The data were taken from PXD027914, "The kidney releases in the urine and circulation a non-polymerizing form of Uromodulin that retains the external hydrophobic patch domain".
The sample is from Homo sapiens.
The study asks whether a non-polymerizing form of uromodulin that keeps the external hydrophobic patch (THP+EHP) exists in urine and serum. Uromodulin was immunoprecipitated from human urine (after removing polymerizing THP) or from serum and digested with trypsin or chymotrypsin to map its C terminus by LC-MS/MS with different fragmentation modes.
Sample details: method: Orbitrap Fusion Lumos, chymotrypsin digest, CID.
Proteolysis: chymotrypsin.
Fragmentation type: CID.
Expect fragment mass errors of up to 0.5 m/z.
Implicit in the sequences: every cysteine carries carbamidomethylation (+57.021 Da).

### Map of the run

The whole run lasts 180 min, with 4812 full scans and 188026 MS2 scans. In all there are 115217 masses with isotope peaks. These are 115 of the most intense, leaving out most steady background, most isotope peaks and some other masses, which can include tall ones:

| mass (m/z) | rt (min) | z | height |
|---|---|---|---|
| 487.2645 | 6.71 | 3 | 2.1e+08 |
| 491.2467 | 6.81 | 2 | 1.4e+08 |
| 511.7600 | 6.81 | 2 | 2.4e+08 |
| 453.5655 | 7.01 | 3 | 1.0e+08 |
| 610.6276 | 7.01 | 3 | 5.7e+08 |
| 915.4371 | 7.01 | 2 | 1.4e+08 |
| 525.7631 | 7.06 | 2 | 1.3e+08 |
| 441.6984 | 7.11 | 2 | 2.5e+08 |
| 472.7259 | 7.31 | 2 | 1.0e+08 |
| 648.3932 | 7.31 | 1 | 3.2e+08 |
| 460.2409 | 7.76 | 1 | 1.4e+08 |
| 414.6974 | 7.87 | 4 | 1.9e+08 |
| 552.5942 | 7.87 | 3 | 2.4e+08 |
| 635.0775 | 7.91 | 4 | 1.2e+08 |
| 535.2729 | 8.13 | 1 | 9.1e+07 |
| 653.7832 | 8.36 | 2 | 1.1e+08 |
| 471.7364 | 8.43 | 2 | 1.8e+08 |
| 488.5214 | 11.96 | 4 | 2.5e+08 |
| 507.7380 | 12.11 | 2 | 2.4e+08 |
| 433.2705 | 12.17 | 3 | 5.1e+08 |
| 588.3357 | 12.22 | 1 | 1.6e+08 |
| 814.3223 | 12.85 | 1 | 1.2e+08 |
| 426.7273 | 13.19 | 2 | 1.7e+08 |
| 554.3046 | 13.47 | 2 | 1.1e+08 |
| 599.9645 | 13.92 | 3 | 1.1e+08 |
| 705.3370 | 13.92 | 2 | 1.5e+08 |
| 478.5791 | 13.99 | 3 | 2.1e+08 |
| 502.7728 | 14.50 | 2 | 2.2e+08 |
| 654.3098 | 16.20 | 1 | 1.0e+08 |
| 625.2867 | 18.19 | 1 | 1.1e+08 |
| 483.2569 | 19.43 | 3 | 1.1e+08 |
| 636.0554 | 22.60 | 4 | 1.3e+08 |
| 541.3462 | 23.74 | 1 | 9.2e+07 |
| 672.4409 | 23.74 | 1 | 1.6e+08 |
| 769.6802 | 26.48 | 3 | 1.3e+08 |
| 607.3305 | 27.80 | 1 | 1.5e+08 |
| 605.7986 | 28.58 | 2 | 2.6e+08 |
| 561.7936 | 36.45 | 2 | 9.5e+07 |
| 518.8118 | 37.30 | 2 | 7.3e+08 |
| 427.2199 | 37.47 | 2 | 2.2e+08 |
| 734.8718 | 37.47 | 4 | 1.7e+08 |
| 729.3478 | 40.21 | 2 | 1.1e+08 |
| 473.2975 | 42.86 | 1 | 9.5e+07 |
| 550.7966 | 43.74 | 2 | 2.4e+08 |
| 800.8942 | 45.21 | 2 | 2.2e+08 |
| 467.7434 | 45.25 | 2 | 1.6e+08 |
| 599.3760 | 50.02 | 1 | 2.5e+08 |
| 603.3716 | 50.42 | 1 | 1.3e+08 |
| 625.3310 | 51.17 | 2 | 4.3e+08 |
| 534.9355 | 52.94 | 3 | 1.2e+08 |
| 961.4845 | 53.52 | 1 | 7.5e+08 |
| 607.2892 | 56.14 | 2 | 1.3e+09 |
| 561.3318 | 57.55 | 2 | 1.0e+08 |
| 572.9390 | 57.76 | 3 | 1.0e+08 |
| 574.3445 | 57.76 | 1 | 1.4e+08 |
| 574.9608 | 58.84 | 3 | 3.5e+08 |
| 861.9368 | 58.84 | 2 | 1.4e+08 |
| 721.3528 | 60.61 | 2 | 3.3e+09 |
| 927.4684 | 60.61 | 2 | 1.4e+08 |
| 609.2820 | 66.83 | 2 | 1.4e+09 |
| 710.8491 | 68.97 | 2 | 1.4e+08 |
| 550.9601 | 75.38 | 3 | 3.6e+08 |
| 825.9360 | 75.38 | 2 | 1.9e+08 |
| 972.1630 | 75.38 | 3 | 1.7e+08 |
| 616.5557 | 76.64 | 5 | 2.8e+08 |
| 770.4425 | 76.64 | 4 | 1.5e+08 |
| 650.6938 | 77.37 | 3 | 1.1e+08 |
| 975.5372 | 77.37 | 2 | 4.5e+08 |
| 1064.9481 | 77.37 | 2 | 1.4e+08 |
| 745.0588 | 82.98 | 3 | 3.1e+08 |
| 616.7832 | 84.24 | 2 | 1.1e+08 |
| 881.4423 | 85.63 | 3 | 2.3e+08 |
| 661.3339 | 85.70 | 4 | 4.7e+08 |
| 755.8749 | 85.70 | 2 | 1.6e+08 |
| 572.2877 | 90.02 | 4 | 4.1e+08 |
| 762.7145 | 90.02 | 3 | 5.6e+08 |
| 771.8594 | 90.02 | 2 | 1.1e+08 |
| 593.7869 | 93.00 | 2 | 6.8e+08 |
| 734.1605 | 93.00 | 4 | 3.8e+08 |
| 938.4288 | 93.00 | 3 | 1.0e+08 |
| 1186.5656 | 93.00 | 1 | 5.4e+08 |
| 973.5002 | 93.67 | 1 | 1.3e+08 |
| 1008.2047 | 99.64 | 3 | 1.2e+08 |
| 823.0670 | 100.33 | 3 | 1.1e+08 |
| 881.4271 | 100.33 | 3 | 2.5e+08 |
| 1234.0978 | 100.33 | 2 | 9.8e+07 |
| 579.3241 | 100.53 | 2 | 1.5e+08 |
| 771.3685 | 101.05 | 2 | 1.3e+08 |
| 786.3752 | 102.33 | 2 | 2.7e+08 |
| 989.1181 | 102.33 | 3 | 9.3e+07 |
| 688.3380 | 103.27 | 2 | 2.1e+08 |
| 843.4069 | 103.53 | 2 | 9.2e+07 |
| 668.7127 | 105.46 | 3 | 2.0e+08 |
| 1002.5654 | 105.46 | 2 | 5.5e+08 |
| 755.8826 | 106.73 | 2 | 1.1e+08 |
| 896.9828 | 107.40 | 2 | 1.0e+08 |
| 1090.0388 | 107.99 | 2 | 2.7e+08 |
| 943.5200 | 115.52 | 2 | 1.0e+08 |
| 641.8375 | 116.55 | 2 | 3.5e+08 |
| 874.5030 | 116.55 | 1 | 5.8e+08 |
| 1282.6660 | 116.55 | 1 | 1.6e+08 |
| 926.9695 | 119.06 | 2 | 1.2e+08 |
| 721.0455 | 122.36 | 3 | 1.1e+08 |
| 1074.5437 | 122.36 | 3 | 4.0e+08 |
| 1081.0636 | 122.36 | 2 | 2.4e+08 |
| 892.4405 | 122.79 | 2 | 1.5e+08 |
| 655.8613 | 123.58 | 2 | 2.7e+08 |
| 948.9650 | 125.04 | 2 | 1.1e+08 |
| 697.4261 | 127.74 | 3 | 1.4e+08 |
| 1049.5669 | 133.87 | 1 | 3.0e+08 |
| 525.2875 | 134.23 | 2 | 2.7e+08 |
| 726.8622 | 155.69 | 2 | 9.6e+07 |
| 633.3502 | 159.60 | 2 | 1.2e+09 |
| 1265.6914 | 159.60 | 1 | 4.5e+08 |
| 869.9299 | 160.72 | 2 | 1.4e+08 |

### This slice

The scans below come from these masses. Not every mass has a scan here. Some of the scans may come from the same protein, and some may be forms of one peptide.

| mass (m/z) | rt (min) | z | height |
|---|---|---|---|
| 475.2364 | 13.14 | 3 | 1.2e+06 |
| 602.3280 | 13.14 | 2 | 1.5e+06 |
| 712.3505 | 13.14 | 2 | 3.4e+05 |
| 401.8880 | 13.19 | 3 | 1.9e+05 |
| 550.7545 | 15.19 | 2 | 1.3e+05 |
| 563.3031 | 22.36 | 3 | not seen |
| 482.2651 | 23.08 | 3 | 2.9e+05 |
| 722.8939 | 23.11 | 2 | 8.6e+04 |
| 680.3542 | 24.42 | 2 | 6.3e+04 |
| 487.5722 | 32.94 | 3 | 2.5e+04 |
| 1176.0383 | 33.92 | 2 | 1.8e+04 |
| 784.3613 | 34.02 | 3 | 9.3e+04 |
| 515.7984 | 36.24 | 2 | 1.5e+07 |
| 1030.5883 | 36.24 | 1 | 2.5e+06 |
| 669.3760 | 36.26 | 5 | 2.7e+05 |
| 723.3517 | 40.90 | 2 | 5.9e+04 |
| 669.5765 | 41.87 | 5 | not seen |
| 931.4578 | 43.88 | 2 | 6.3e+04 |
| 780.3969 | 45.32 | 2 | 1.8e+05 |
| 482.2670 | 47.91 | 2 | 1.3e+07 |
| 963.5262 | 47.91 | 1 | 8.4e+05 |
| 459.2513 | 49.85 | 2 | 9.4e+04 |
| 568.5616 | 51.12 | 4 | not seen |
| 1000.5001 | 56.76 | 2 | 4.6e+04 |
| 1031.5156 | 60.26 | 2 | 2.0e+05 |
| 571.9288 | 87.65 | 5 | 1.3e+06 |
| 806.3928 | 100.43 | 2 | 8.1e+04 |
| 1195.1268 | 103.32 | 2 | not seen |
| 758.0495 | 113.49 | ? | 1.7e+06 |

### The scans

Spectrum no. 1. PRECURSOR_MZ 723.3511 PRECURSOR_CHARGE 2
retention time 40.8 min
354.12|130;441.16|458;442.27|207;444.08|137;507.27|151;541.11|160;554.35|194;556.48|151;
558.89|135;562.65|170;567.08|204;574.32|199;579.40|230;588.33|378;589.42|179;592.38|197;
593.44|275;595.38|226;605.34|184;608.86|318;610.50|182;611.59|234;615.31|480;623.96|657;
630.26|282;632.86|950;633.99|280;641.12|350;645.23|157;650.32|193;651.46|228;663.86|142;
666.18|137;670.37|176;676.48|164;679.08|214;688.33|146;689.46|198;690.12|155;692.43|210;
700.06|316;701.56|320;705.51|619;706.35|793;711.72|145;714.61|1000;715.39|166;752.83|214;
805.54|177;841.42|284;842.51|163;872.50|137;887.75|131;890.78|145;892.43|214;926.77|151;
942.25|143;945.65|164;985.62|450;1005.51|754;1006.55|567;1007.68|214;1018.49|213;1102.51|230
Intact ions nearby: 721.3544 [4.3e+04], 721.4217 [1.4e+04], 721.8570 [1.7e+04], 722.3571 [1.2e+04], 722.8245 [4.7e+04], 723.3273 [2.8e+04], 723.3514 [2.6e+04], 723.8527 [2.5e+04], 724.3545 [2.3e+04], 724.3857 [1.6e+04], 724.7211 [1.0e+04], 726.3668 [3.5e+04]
Peptide call: VTMTRDTSISTAY
Estimated probability: 0.99
Alternative assignments: none found
Protein: Immunoglobulin heavy variable 1-2 (IGHV1-2, P23083)
Assigned peaks: y3 = 354.12 | y4 = 441.16 | y9^2 = 507.27 | y5 = 554.35 | b12^2 = 632.86 | y6 = 641.12 | p-18^2 = 714.61 | b7 = 805.54 | b8 = 892.43 | b9 = 1005.51 | b9 isotope = 1006.55

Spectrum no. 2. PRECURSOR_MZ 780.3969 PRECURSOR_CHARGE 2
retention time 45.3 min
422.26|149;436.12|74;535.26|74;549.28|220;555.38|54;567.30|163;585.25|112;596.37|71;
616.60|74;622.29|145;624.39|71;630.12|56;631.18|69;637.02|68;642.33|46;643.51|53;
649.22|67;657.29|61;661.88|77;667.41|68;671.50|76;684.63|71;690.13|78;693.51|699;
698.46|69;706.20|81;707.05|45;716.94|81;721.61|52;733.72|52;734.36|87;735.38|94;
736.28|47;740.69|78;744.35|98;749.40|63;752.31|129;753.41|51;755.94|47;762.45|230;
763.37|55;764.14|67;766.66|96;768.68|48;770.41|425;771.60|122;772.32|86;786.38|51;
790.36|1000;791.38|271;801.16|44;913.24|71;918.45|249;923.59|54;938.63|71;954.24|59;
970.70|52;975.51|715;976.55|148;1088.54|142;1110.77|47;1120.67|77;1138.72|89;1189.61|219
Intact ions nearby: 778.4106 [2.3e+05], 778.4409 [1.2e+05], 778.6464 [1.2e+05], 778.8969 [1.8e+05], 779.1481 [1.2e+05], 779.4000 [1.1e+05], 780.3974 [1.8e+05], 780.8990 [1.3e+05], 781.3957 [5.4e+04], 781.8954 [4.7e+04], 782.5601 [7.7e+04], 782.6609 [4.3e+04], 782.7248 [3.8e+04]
Peptide call: SSPVTLGQPASISCR
Estimated probability: 0.99
Alternative assignments: none found
Protein: Immunoglobulin kappa variable 2-24 (IGKV2-24, A0A0C4DH68)
Assigned peaks: y3 = 422.26 | y4 = 535.26 | b6-18 = 567.30 | b6 = 585.25 | y5 = 622.29 | b7-18 = 624.39 | b7 = 642.33 | y13^2 or y6 = 693.51 | b8-18 = 752.31 | b8 = 770.41 | y7 = 790.36 | y7 isotope = 791.38 | y8 = 918.45 | b10 = 938.63 | y9 = 975.51 | y9 isotope = 976.55 | y10 = 1088.54 | b12-18 = 1120.67 | b12 = 1138.72 | y11 = 1189.61

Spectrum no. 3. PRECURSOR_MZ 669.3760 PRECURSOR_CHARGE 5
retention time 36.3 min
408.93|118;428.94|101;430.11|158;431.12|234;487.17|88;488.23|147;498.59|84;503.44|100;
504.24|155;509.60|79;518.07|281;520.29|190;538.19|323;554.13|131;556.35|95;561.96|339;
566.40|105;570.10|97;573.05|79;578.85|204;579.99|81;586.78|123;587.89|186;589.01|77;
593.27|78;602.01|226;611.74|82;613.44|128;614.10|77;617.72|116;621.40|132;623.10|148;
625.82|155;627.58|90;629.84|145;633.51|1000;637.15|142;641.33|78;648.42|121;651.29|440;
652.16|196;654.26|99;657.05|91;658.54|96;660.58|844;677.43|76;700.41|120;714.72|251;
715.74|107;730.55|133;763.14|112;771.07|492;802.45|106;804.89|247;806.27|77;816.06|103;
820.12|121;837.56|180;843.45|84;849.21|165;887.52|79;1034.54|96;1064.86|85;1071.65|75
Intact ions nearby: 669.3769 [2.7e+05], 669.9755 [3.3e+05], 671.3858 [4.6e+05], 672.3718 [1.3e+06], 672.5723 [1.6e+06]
Peptide call: KCRVNSAAFPAPIEKTISKTKGRPKAPQVY
Estimated probability: 0.90
Alternative assignments: none found
Assigned peaks: y4-18 = 488.23 | b10^2 = 566.40 | b11^2 = 602.01 | b5-17 = 641.33 | b5 = 658.54 | y7 = 802.45 | y15^2 = 837.56 | b8 = 887.52 | b9 = 1034.54

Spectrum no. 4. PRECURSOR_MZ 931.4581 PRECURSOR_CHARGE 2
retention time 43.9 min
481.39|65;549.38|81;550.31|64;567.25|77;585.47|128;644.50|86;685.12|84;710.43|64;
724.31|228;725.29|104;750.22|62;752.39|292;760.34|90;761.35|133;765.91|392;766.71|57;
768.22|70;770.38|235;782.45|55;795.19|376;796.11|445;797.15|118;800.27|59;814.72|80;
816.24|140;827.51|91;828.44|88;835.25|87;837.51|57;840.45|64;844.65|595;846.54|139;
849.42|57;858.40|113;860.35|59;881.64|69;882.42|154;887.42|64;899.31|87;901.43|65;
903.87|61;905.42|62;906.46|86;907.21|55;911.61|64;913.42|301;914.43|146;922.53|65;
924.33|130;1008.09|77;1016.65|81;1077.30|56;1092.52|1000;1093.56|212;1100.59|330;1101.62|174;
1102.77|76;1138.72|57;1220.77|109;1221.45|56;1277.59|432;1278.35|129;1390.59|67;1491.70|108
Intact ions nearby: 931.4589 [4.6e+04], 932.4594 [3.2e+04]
Relative to scan 2, the neutral mass is about 302.12 Da heavier. Shared peaks include scan 2's b6, b8 and b12. Moved by the same mass: that scan's y3 to 724.31 (y6 here), y4 to 837.51 (y7 here), y5 to 924.33 (y8 here), y7 to 1092.52 (y10 here), y8 to 1220.77 (y11 here).
Peptide call: SSPVTLGQPASISCRSSQ
Estimated probability: 0.99
Alternative assignments: none found
Protein: Immunoglobulin kappa variable 2-24 (IGKV2-24, A0A0C4DH68)
Assigned peaks: b6-18 = 567.25 | b6 = 585.47 | y6 = 724.31 | y6 isotope = 725.29 | b8-18 = 752.39 | b8 = 770.38 | y15^2 = 796.11 | y7 = 837.51 | y16^2 = 844.65 | b9-18 = 849.42 | b17^2 = 858.40 | y8-18 = 906.46 | p-18^2 = 922.53 | y8 = 924.33 | y10 = 1092.52 | y10 isotope = 1093.56 | b12 = 1138.72 | y11 = 1220.77 | y12 = 1277.59 | y13 = 1390.59 | y14 = 1491.70

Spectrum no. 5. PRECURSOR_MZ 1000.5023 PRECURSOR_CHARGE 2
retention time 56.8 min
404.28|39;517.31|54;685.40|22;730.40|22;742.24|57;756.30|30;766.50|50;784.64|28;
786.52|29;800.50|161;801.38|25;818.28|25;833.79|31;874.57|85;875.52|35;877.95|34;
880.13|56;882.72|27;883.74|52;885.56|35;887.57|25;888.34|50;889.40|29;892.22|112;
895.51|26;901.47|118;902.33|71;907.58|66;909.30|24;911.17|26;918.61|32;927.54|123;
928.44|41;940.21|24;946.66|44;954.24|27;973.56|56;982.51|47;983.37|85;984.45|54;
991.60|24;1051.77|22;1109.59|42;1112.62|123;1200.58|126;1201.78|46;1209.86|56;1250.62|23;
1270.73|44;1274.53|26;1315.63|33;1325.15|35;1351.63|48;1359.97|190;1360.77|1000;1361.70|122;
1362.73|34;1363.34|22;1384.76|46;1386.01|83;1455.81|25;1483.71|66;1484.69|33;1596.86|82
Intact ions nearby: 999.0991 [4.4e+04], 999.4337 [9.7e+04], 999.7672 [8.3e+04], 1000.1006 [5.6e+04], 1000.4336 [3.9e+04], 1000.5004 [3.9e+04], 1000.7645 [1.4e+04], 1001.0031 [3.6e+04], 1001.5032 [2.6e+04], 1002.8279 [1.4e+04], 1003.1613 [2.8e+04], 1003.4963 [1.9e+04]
Peptide call: IQSLKDDPSQSANVLGEAQ
Estimated probability: 0.99
Alternative assignments: none found
Protein: Immunoglobulin G-binding protein A (spa, P38507, Staphylococcus aureus), a common contaminant
Assigned peaks: y4 = 404.28 | y5 = 517.31 | b6 = 685.40 | y7 = 730.40 | b7 = 800.50 | y8 = 801.38 | y17^2 = 880.13 | b17^2 = 892.22 | b18^2 = 927.54 | p-18^2 = 991.60 | b10 = 1112.62 | y12 = 1200.58 | y12 isotope = 1201.78 | b12 = 1270.73 | y13 = 1315.63 | b13 = 1384.76 | a14 = 1455.81 | b14 = 1483.71 | b14 isotope = 1484.69 | b15 = 1596.86

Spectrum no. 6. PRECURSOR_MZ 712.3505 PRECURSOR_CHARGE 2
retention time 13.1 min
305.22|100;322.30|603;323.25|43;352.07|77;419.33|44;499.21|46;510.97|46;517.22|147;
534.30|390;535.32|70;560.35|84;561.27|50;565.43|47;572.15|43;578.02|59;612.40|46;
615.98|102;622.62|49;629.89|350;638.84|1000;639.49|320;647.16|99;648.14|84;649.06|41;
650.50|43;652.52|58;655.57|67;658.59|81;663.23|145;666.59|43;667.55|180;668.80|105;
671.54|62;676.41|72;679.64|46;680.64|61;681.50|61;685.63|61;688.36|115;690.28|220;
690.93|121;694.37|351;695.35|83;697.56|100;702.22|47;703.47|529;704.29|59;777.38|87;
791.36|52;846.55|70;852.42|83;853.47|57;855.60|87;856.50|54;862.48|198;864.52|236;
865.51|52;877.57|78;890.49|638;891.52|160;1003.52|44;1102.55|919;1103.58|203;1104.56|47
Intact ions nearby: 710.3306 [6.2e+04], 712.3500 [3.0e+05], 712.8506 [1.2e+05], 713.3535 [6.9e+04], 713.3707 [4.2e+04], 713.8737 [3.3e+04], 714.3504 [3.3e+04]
Peptide call: STNTRSSGVPDRF
Estimated probability: 0.99
Alternative assignments: none found
Protein: Immunoglobulin lambda variable 8-61 (IGLV8-61, A0A075B6I0)
Assigned peaks: y2-17 = 305.22 | y2 = 322.30 | y3-18 = 419.33 | y9^2 = 510.97 | y4-17 = 517.22 | y4 = 534.30 | y4 isotope = 535.32 | b5 = 560.35 | b12^2 = 629.89 | b6 = 647.16 | y12^2 = 668.80 | y6 = 690.28 | p-18^2 = 703.47 | y7 = 777.38 | b8 = 791.36 | y8-18 = 846.55 | a9 = 862.48 | y8 = 864.52 | y8 isotope = 865.51 | b9 = 890.49 | b9 isotope = 891.52 | y9-17 = 1003.52 | b11 = 1102.55 | b11 isotope = 1103.58

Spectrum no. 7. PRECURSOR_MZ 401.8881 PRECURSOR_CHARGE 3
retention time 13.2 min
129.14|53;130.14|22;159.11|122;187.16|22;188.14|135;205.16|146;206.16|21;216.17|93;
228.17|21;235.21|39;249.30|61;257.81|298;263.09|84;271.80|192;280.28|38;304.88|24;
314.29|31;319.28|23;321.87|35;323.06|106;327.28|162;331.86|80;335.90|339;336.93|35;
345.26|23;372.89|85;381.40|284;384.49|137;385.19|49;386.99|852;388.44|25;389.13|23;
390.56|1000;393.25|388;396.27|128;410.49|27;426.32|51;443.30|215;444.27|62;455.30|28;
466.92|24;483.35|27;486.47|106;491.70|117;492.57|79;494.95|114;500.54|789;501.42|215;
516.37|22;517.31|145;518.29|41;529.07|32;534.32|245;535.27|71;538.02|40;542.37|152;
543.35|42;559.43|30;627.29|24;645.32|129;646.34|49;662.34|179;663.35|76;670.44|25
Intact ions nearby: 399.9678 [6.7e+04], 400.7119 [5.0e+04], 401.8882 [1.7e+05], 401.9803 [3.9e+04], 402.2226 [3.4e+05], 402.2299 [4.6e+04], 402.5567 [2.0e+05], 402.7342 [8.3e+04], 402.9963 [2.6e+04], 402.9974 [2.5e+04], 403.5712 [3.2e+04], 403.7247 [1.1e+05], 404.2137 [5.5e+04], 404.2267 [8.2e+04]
Peptide call: SKLNVQKSNW
Estimated probability: 0.99
Alternative assignments: none found
Assigned peaks: imm. W = 159.11 | y1-18 = 187.16 | a2 = 188.14 | y1 = 205.16 | b2 = 216.17 | b5^2 = 271.80 | y2 = 319.28 | y5^2 = 331.86 | b6^2 = 335.90 | y6^2 = 381.40 | p-18^3 = 396.27 | b4-17 = 426.32 | b4 or b8^2 = 443.30 | y8^2 = 494.95 | b9^2 = 500.54 | y4-17 = 517.31 | y4-17 isotope = 518.29 | y4 = 534.32 | y4 isotope = 535.27 | b5 = 542.37 | b5 isotope = 543.35 | y5-17 = 645.32 | y5-17 isotope = 646.34 | y5 = 662.34 | y5 isotope = 663.35 | b6 = 670.44

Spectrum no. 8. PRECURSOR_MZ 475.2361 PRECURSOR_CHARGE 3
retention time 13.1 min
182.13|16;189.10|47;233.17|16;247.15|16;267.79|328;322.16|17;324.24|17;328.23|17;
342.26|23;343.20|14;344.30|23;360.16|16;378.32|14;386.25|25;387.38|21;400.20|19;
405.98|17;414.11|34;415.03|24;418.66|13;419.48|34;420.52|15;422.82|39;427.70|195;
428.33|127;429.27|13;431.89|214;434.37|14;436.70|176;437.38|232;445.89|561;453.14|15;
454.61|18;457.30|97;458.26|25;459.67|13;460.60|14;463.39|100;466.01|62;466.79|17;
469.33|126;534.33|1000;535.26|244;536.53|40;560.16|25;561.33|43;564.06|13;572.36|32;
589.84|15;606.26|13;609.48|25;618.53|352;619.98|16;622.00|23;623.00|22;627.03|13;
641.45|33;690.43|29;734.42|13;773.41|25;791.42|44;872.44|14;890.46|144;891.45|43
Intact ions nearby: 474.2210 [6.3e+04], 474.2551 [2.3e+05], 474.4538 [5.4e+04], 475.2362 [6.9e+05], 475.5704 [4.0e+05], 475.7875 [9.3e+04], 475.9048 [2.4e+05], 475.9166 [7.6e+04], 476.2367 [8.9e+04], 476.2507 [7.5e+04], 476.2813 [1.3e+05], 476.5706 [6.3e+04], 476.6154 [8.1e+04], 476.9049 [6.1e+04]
Same neutral mass as scan 6, in a different charge state and at about the same time. Shared peaks include that scan's b8, b9, y4 and y6.
Peptide call: STNTRSSGVPDRF
Estimated probability: 0.99
Alternative assignments: none found
Protein: Immunoglobulin lambda variable 8-61 (IGLV8-61, A0A075B6I0)
Assigned peaks: b2 = 189.10 | y4^2 = 267.79 | b4-18 = 386.25 | b9-18^2 = 436.70 | y3 or b9-17^2 = 437.38 | b9^2 = 445.89 | p-18^3 = 469.33 | y4 = 534.33 | y4 isotope = 535.26 | y10^2 = 561.33 | y11-18^2 = 609.48 | y11^2 = 618.53 | y6 = 690.43 | b8-18 = 773.41 | b8 = 791.42 | b9 = 890.46 | b9 isotope = 891.45

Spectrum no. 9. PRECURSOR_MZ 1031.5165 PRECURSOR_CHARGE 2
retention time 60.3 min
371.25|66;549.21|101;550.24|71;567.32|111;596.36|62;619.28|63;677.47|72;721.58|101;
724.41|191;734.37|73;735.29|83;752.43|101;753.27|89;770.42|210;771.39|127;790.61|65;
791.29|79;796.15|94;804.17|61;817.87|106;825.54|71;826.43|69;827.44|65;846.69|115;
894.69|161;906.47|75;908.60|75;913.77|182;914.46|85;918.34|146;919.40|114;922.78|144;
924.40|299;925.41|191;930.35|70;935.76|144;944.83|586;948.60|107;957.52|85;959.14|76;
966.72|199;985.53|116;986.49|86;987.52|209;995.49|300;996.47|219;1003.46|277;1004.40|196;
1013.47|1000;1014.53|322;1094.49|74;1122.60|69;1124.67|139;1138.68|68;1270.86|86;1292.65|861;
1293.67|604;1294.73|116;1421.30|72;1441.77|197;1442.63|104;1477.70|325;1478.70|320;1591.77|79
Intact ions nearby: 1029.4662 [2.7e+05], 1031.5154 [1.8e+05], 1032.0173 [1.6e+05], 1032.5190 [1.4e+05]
Relative to scan 4, this peptide measures about 200.12 Da heavier. Recurring here: scan 4's b8 and b12. Shifted by that mass, divided by the ion's charge: that scan's y6 to 924.40 (y8 here), y8 to 1124.67 (y10 here), y10 to 1292.65 (y12 here), y12 to 1477.70 (y14 here), y16^2 to 944.83 (y18^2 here).
Peptide call: SSPVTLGQPASISCRSSQSL
Estimated probability: 0.99
Alternative assignments: none found
Protein: Immunoglobulin kappa variable 2-24 (IGKV2-24, A0A0C4DH68)
Assigned peaks: b4 = 371.25 | b6-18 = 567.32 | y6 = 677.47 | b8-18 = 752.43 | b8 = 770.42 | b8 isotope = 771.39 | y15^2 = 796.15 | y16^2 = 846.69 | y8-18 = 906.47 | y8 = 924.40 | y8 isotope = 925.41 | y18^2 = 944.83 | y10 = 1124.67 | b12 = 1138.68 | y12 = 1292.65 | y12 isotope = 1293.67 | y14 = 1477.70 | y14 isotope = 1478.70

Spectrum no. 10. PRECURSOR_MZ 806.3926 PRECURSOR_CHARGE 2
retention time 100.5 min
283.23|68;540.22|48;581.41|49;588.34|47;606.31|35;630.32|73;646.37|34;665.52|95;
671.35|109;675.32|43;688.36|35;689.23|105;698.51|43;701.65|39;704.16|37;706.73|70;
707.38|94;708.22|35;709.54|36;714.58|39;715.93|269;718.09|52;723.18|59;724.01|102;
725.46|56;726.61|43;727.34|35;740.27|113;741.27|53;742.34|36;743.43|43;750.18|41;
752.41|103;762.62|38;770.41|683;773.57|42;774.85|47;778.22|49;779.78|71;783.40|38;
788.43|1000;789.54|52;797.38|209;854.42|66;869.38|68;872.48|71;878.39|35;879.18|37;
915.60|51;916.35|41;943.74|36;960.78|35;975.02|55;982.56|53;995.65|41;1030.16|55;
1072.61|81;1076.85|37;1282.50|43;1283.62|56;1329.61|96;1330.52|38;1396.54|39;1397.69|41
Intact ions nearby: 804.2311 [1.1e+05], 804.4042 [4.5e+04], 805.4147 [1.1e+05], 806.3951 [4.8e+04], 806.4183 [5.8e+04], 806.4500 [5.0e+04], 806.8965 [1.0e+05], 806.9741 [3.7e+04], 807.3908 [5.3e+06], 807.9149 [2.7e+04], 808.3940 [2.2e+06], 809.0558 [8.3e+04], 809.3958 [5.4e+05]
Peptide call: TLTINSLEAEDAATY
Estimated probability: 0.99
Alternative assignments: none found
Protein: Immunoglobulin kappa variable 6-21 (IGKV6-21, A0A0C4DH24)
Assigned peaks: y2 = 283.23 | y5 = 540.22 | b6 = 630.32 | b7-18 = 725.46 | y7 = 740.27 | y7 isotope = 741.27 | b7 = 743.43 | p-18^2 = 797.38 | b8-18 = 854.42 | y8 = 869.38 | b8 = 872.48 | y9 = 982.56 | b10 = 1072.61 | b13 = 1329.61 | b13 isotope = 1330.52 | y13 = 1397.69

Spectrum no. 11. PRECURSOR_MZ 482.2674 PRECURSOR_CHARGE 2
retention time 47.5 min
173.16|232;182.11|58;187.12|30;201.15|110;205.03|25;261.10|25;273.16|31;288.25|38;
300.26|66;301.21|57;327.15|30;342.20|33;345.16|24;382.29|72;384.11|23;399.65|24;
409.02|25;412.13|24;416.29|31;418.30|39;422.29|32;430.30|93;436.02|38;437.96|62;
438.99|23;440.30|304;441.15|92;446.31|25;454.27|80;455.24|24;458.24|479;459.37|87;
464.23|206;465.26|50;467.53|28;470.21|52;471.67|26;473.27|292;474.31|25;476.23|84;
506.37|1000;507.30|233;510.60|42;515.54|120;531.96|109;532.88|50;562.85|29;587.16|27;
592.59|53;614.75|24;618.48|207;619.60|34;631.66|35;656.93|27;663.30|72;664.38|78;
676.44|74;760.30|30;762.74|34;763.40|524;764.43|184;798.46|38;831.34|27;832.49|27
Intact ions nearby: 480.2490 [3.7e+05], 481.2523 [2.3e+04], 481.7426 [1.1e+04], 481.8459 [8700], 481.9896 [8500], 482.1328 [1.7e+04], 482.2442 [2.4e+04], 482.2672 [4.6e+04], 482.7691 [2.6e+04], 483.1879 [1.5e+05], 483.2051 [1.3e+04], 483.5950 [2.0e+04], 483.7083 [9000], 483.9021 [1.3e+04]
Peptide call: SISGIPSRF
Estimated probability: 0.99
Alternative assignments: none found
Assigned peaks: a2 = 173.16 | b2 = 201.15 | b3 = 288.25 | b4-18 = 327.15 | b4 = 345.16 | b5-18 = 440.30 | b5-18 isotope = 441.15 | b5 = 458.24 | b5 isotope = 459.37 | p-18^2 = 473.27 | y4 = 506.37 | y4 isotope = 507.30 | y6 = 676.44 | y7 = 763.40 | y7 isotope = 764.43 | b8 = 798.46

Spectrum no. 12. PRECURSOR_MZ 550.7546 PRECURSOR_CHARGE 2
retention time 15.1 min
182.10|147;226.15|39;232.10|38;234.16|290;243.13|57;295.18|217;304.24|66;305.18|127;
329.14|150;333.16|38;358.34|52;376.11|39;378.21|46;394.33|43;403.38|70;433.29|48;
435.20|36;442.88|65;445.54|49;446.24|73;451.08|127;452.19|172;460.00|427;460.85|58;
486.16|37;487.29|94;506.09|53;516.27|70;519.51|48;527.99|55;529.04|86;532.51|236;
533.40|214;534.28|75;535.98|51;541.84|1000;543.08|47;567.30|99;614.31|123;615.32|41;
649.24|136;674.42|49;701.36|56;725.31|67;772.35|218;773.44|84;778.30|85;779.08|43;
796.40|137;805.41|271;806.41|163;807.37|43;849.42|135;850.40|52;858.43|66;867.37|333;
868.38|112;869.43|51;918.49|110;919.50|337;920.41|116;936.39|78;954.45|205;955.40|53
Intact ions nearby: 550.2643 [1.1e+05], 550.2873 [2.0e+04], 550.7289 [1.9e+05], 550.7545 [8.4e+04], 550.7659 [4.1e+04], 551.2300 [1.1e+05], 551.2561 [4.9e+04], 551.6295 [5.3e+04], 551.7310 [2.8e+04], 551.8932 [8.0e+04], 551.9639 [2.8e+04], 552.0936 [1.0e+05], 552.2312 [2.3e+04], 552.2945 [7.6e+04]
Peptide call: NKDQQSAFY
Estimated probability: 0.99
Alternative assignments: none found
Protein: Immunoglobulin G-binding protein A (spa, P38507, Staphylococcus aureus), a common contaminant
Assigned peaks: y1 = 182.10 | b2-17 = 226.15 | b2 = 243.13 | y2 = 329.14 | b3 = 358.34 | b4 = 486.16 | y4 = 487.29 | p-18^2 = 541.84 | b5 = 614.31 | b6 = 701.36 | y6-18 = 725.31 | b7 = 772.35 | b7 isotope = 773.44 | y7 = 858.43 | b8 = 919.50 | b8 isotope = 920.41

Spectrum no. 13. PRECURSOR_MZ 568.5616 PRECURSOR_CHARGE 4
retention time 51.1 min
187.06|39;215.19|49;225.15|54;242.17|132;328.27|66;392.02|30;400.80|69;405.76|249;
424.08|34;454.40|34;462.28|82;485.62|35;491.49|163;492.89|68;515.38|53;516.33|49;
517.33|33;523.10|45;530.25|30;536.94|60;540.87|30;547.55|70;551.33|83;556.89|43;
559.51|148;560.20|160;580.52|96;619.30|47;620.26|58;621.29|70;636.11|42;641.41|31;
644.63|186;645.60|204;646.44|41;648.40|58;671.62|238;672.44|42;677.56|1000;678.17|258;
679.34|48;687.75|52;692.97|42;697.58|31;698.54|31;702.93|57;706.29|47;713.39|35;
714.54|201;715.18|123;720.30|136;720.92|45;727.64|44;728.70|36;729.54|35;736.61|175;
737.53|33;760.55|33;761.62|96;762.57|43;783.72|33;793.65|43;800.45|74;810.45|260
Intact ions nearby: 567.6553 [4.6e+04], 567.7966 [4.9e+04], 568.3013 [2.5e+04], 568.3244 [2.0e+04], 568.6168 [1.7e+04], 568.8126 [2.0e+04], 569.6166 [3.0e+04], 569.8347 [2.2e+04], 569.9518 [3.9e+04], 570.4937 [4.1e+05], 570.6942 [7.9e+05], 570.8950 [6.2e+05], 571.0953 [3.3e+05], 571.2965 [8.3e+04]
Peptide call: IQSLKDDPSQSTNVLGEAKKL
Estimated probability: 0.99
Alternative assignments: none found
Protein: Immunoglobulin G-binding protein A (spa, P38507, Staphylococcus aureus), a common contaminant
Assigned peaks: b2 = 242.17 | y14^3 = 491.49 | y11^2 = 580.52 | y12^2 = 644.63 | y6 = 645.60 | y6 isotope = 646.44 | b19^3 or y19-18^3 = 671.62 | y19^3 = 677.56 | y20^3 = 720.30 | y14^2 = 736.61 | b7 = 800.45

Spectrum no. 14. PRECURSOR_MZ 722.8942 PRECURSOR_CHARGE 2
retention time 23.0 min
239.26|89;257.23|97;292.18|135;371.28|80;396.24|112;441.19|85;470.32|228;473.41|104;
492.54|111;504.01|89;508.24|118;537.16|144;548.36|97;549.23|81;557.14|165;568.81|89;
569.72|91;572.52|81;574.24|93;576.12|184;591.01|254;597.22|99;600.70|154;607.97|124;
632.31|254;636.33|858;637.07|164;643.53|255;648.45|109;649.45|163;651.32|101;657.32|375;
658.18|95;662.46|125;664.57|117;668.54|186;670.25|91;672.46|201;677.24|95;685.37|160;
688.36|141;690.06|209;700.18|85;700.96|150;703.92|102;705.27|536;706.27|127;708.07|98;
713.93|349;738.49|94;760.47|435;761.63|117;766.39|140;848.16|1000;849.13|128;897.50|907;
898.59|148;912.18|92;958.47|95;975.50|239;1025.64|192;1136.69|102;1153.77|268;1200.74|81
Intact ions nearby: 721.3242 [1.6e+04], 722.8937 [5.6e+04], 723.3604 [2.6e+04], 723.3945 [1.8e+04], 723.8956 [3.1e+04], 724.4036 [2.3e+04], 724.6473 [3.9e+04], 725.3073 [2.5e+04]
Peptide call: YQQKPDQSPKLL
Estimated probability: 0.99
Alternative assignments: none found
Protein: Immunoglobulin kappa variable 6-21 (IGKV6-21, A0A0C4DH24) (or a close relative)
Assigned peaks: b2 = 292.18 | y4 = 470.32 | b4 = 548.36 | b11^2 = 657.32 | y6 = 685.37 | p-18^2 = 713.93 | b6 = 760.47 | b6 isotope = 761.63 | y8 = 897.50 | y8 isotope = 898.59 | b8-17 = 958.47 | b8 = 975.50 | y9 = 1025.64 | y10-17 = 1136.69 | y10 = 1153.77 | b10 = 1200.74

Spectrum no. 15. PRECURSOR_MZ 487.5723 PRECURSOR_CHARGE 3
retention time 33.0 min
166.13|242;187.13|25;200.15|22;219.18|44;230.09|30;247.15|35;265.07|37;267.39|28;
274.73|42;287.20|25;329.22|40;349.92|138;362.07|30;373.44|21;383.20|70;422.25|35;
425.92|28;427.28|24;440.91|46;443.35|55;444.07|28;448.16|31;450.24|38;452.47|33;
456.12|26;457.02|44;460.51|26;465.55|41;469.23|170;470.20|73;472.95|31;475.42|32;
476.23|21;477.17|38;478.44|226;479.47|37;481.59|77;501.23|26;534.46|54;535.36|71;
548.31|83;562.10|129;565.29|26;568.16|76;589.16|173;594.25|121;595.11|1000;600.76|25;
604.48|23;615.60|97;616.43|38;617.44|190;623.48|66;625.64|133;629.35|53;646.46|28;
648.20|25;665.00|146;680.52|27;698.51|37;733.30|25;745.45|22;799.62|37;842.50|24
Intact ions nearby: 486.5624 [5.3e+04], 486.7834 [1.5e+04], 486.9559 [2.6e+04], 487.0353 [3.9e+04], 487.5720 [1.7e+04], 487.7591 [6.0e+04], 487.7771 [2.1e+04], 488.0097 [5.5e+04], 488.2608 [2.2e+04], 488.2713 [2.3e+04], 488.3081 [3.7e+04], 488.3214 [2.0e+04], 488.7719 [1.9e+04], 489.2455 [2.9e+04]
Peptide call: none found

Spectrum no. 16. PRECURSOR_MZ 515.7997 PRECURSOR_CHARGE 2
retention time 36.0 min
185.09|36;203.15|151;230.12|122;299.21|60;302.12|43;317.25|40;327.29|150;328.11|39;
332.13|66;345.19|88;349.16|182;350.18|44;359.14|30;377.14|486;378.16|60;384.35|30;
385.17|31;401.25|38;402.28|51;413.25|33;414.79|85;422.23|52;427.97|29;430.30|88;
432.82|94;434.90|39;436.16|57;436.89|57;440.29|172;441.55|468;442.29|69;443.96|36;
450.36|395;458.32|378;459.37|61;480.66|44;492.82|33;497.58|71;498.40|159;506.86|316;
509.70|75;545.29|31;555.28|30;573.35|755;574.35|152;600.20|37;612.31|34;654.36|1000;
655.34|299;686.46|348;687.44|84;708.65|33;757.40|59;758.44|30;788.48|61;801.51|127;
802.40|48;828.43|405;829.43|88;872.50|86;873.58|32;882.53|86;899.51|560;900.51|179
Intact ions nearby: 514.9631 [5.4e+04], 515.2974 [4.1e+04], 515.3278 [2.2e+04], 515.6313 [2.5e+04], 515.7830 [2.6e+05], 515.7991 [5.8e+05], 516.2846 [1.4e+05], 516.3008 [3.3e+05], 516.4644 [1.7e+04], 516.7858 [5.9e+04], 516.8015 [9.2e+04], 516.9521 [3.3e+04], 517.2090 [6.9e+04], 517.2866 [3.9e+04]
Peptide call: SGSILGNKAAL
Estimated probability: 0.90
Alternative assignments: SGSLIGNKAAL, 0.05
Protein: Immunoglobulin lambda variable 8-61 (IGLV8-61, A0A075B6I0)
Assigned peaks under the best match: y2-18 = 185.09 | y2 = 203.15 | a4 = 317.25 | b4-18 = 327.29 | b4 = 345.19 | y4-18 = 384.35 | y4-17 = 385.17 | y4 = 402.28 | b9^2 = 414.79 | a5 = 430.30 | b5-18 = 440.29 | b10^2 = 450.36 | b5 = 458.32 | b5 isotope = 459.37 | p-18^2 = 506.86 | y6 = 573.35 | y6 isotope = 574.35 | b7-17 = 612.31 | y7 = 686.46 | y7 isotope = 687.44 | b8 = 757.40 | b8 isotope = 758.44 | b9 = 828.43 | b9 isotope = 829.43 | b10-17 = 882.53 | b10 = 899.51 | b10 isotope = 900.51

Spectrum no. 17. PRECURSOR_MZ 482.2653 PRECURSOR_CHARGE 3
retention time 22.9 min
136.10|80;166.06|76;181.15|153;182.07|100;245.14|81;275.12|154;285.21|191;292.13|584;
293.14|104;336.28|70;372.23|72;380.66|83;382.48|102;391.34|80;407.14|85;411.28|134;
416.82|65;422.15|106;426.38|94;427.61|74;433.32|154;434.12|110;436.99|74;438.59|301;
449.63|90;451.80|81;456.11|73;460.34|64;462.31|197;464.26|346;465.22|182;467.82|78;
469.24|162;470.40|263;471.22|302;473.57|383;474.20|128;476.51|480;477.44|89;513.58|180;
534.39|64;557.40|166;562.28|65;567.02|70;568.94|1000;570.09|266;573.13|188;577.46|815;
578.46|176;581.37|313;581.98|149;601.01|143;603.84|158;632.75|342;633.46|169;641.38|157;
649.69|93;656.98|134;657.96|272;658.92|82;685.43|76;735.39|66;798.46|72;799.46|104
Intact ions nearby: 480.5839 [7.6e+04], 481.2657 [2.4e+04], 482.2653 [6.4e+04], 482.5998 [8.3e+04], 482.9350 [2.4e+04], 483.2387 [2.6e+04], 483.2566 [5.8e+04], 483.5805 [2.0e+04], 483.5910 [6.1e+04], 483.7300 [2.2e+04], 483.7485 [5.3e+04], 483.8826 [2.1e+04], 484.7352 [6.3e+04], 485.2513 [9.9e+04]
The same neutral mass as scan 14, in a different charge state and at about the same time. The peaks in common include scan 14's b2, y4 and y6.
Peptide call: YQQKPDQSPKLL
Estimated probability: 0.99
Alternative assignments: none found
Protein: Immunoglobulin kappa variable 6-21 (IGKV6-21, A0A0C4DH24) (or a close relative)
Assigned peaks: y2 = 245.14 | b2-17 or b4^2 = 275.12 | b2 = 292.13 | b6^2 = 380.66 | b11^3 = 438.59 | y8^2 = 449.63 | y4 = 470.40 | p-18^3 = 476.51 | y9^2 = 513.58 | y5 = 557.40 | y10^2 = 577.46 | b10^2 = 601.01 | y11^2 = 641.38 | y6 = 685.43

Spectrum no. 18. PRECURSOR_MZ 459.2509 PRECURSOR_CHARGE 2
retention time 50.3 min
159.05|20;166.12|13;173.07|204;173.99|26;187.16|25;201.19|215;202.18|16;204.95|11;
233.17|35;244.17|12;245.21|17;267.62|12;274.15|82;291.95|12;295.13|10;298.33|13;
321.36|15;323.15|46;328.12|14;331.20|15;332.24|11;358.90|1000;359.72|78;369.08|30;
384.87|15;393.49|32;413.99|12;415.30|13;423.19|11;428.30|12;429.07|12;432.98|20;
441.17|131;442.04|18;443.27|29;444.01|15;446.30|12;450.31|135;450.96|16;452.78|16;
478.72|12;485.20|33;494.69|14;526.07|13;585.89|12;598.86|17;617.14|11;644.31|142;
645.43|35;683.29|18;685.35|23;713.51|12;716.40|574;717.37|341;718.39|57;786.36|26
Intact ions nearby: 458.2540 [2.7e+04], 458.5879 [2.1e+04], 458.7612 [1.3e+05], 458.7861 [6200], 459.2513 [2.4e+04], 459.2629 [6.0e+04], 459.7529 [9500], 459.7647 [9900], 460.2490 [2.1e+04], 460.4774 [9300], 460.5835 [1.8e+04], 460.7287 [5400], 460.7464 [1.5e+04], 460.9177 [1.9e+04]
Peptide call: SVSPGGTVTL
Estimated probability: 0.90
Alternative assignments: none found
Protein: Immunoglobulin lambda variable 8-61 (IGLV8-61, A0A075B6I0)
Assigned peaks: a2 = 159.05 | b2 = 187.16 | y2 = 233.17 | b3 = 274.15 | p-18^2 = 450.31 | b6 = 485.20 | y7 = 644.31 | y7 isotope = 645.43 | b8 = 685.35 | b9 = 786.36

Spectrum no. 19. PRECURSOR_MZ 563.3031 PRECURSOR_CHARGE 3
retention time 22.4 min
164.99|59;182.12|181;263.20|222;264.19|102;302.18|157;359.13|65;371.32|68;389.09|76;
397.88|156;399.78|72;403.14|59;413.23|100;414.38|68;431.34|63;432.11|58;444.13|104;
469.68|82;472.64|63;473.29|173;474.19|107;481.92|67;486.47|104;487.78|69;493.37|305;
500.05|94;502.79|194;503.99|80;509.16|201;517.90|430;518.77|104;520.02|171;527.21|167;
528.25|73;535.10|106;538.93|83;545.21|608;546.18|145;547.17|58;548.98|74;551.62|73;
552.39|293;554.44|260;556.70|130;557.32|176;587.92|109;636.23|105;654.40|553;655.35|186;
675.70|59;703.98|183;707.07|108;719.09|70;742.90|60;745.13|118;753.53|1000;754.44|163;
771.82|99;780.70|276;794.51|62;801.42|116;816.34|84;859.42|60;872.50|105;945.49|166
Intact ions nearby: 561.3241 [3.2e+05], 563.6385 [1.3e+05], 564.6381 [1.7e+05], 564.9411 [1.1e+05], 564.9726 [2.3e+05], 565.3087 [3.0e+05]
Peptide call: KCRVNSAAFPAPIEK
Estimated probability: 0.99
Alternative assignments: none found
Assigned peaks: y3-18 = 371.32 | y3 = 389.09 | b7-18^2 = 399.78 | b8^2 = 444.13 | y4 = 486.47 | b9^2 = 517.90 | b4-17 = 527.21 | b4-17 isotope = 528.25 | y5 = 557.32 | y6 = 654.40 | y6 isotope = 655.35 | b13^2 = 707.07 | y14^2 = 780.70 | y7 = 801.42 | b7 = 816.34 | y8 = 872.50

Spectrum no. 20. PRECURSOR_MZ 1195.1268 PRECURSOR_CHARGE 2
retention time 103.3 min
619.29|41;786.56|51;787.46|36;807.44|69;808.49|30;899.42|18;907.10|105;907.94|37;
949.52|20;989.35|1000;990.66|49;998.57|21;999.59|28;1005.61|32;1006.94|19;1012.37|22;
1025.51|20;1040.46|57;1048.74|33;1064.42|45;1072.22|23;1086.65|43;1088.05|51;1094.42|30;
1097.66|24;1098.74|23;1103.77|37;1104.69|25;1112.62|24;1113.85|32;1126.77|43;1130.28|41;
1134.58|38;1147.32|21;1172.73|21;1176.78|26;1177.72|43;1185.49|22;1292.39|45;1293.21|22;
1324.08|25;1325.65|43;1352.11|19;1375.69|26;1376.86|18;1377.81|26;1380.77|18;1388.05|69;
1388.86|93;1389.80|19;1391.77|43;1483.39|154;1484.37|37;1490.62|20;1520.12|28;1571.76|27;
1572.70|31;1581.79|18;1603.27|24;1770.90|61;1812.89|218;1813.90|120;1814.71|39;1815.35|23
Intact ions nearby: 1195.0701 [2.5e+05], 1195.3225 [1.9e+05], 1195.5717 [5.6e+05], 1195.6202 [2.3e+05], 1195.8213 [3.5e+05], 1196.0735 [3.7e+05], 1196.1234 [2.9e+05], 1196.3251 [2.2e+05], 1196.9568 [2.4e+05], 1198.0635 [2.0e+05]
Peptide call: LTPKVTCVVVDISKDDPEVQF
Estimated probability: 0.90
Alternative assignments: none found
Assigned peaks: y5 = 619.29 | b8 = 899.42 | b9 = 998.57 | y9 = 1064.42 | y19^2 = 1088.05 | b10 = 1097.66 | y10 = 1177.72 | b12 = 1325.65 | y12 = 1391.77 | y14-18 = 1571.76 | y14-17 = 1572.70 | b16 = 1770.90

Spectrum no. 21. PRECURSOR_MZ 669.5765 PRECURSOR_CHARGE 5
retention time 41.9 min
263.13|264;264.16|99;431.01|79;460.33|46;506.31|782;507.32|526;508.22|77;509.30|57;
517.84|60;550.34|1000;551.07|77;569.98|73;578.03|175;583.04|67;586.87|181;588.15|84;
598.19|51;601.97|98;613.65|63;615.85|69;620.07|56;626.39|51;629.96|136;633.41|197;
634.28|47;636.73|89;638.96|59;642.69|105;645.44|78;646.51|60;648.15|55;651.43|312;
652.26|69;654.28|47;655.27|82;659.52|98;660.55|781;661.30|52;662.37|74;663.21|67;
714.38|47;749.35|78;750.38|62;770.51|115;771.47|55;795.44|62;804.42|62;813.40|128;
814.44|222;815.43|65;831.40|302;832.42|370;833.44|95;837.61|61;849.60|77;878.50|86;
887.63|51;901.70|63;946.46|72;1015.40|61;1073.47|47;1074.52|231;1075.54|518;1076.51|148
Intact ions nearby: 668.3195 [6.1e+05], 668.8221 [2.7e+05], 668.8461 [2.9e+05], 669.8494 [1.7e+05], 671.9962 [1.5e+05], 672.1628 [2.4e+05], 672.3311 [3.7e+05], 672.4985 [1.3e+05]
Peptide call: no reliable match

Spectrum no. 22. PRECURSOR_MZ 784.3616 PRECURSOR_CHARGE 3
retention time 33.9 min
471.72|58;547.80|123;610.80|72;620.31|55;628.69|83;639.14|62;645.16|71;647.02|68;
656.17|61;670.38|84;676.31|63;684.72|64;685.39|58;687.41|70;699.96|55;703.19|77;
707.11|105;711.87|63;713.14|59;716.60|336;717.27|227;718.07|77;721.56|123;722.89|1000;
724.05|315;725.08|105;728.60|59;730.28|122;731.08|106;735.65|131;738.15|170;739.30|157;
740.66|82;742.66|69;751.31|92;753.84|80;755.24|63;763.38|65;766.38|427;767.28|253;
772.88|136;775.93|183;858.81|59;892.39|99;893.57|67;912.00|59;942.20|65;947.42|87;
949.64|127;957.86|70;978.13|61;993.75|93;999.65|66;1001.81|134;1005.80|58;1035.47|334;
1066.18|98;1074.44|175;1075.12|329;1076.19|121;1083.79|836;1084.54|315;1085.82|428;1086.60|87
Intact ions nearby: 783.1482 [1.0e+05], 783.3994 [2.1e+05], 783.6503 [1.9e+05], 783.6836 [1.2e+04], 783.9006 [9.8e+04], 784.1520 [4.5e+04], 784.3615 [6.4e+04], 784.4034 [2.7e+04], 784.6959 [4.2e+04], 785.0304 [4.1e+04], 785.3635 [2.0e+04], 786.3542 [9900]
Peptide call: GQPASISCRSSQSLVHSDGNTY
Estimated probability: 0.99
Alternative assignments: none found
Protein: Immunoglobulin kappa variable 2-24 (IGKV2-24, A0A0C4DH68)
Assigned peaks: y11^2 = 610.80 | y6 = 656.17 | b14-18^2 = 721.56 | y20^3 = 722.89 | b14^2 = 730.28 | y14^2 = 775.93 | y8 = 892.39 | y8 isotope = 893.57 | b18^2 = 949.64 | b19^2 = 978.13 | y18^2 = 999.65 | y19^2 or b20^2 = 1035.47 | y10-18 or y20-18^2 = 1074.44 | y20^2 = 1083.79 | b21^2 = 1085.82

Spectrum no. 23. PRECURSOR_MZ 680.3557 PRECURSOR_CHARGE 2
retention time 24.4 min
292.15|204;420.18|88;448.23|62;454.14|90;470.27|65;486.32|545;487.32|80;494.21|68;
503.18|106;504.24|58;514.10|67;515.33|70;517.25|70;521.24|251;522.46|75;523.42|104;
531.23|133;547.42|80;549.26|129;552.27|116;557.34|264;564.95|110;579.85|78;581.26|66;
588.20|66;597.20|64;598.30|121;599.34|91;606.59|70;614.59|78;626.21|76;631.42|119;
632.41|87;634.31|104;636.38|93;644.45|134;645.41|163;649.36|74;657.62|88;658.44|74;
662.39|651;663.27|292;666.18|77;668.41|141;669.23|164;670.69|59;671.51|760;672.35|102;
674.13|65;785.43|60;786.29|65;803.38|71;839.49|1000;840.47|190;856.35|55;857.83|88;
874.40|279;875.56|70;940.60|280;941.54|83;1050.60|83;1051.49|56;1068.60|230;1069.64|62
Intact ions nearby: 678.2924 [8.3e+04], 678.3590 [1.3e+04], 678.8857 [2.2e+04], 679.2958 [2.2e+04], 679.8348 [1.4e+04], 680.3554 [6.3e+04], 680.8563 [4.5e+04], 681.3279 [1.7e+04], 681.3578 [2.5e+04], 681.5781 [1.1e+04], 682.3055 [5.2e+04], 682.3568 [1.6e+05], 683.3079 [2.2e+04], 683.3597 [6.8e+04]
Peptide call: YQQTPGQAPRTL
Estimated probability: 0.99
Alternative assignments: none found
Protein: Immunoglobulin lambda variable 8-61 (IGLV8-61, A0A075B6I0)
Assigned peaks: b2 = 292.15 | b3 = 420.18 | y4 = 486.32 | y4 isotope = 487.32 | b4-18 = 503.18 | b4 = 521.24 | y5 = 557.34 | y6-17 = 668.41 | p-18^2 = 671.51 | b7-18 = 785.43 | b7-17 = 786.29 | b7 = 803.38 | y8 = 839.49 | y8 isotope = 840.47 | b8-18 = 856.35 | b8 = 874.40 | b8 isotope = 875.56 | y9 = 940.60 | y9 isotope = 941.54 | y10-18 = 1050.60 | y10 = 1068.60 | y10 isotope = 1069.64

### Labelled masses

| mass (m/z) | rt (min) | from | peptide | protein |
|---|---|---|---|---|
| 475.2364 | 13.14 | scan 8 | STNTRSSGVPDRF | IGLV8-61 |
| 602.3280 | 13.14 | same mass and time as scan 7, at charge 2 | SKLNVQKSNW | - |
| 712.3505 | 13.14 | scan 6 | STNTRSSGVPDRF | IGLV8-61 |
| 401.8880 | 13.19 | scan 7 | SKLNVQKSNW | - |
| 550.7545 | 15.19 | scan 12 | NKDQQSAFY | spa of Staphylococcus aureus, a contaminant |
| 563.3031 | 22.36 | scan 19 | KCRVNSAAFPAPIEK | - |
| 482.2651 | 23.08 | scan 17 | YQQKPDQSPKLL | IGKV6-21 (or a close relative) |
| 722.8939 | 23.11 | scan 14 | YQQKPDQSPKLL | IGKV6-21 (or a close relative) |
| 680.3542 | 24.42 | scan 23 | YQQTPGQAPRTL | IGLV8-61 |
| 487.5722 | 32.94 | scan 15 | unknown | - |
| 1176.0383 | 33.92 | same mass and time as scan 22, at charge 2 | GQPASISCRSSQSLVHSDGNTY | IGKV2-24 |
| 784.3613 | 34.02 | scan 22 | GQPASISCRSSQSLVHSDGNTY | IGKV2-24 |
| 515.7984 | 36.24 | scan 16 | SGSILGNKAAL | IGLV8-61 |
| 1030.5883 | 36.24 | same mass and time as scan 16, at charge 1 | SGSILGNKAAL | IGLV8-61 |
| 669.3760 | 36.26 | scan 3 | KCRVNSAAFPAPIEKTISKTKGRPKAPQVY | - |
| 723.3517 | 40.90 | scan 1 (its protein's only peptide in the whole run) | VTMTRDTSISTAY | IGHV1-2 (rests on one peptide) |
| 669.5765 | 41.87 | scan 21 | unknown | - |
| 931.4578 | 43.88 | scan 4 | SSPVTLGQPASISCRSSQ | IGKV2-24 |
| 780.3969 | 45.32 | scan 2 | SSPVTLGQPASISCR | IGKV2-24 |
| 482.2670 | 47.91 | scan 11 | SISGIPSRF | - |
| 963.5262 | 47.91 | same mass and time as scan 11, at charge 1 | SISGIPSRF | - |
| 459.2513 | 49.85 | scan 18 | SVSPGGTVTL | IGLV8-61 |
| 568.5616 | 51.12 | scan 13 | IQSLKDDPSQSTNVLGEAKKL | spa of Staphylococcus aureus, a contaminant |
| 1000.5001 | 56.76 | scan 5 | IQSLKDDPSQSANVLGEAQ | spa of Staphylococcus aureus, a contaminant |
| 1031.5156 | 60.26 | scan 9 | SSPVTLGQPASISCRSSQSL | IGKV2-24 |
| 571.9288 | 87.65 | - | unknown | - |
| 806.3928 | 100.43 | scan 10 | TLTINSLEAEDAATY | IGKV6-21 |
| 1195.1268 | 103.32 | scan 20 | LTPKVTCVVVDISKDDPEVQF | - |
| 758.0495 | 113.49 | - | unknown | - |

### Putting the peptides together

- Scans 2, 4, 9 and 22: 4 peptides of Immunoglobulin kappa variable 2-24 (IGKV2-24, A0A0C4DH68). These scans cover residues 30-57 of its 120 residues.
- Scans 5, 12 and 13: 3 peptides of Immunoglobulin G-binding protein A (spa, P38507, Staphylococcus aureus), a common contaminant. These scans cover residues 65-83, 101-109 and 126-146 of its 508 residues.
- Scans 6, 8, 16, 18 and 23: 4 peptides of Immunoglobulin lambda variable 8-61 (IGLV8-61, A0A075B6I0). These scans cover residues 35-44, 62-73 and 76-99 of its 122 residues.
- Scans 10, 14 and 17: 2 peptides of Immunoglobulin kappa variable 6-21 (IGKV6-21, A0A0C4DH24). These scans cover residues 55-66 and 91-105 of its 114 residues. 1 of the peptides could also come from a close relative.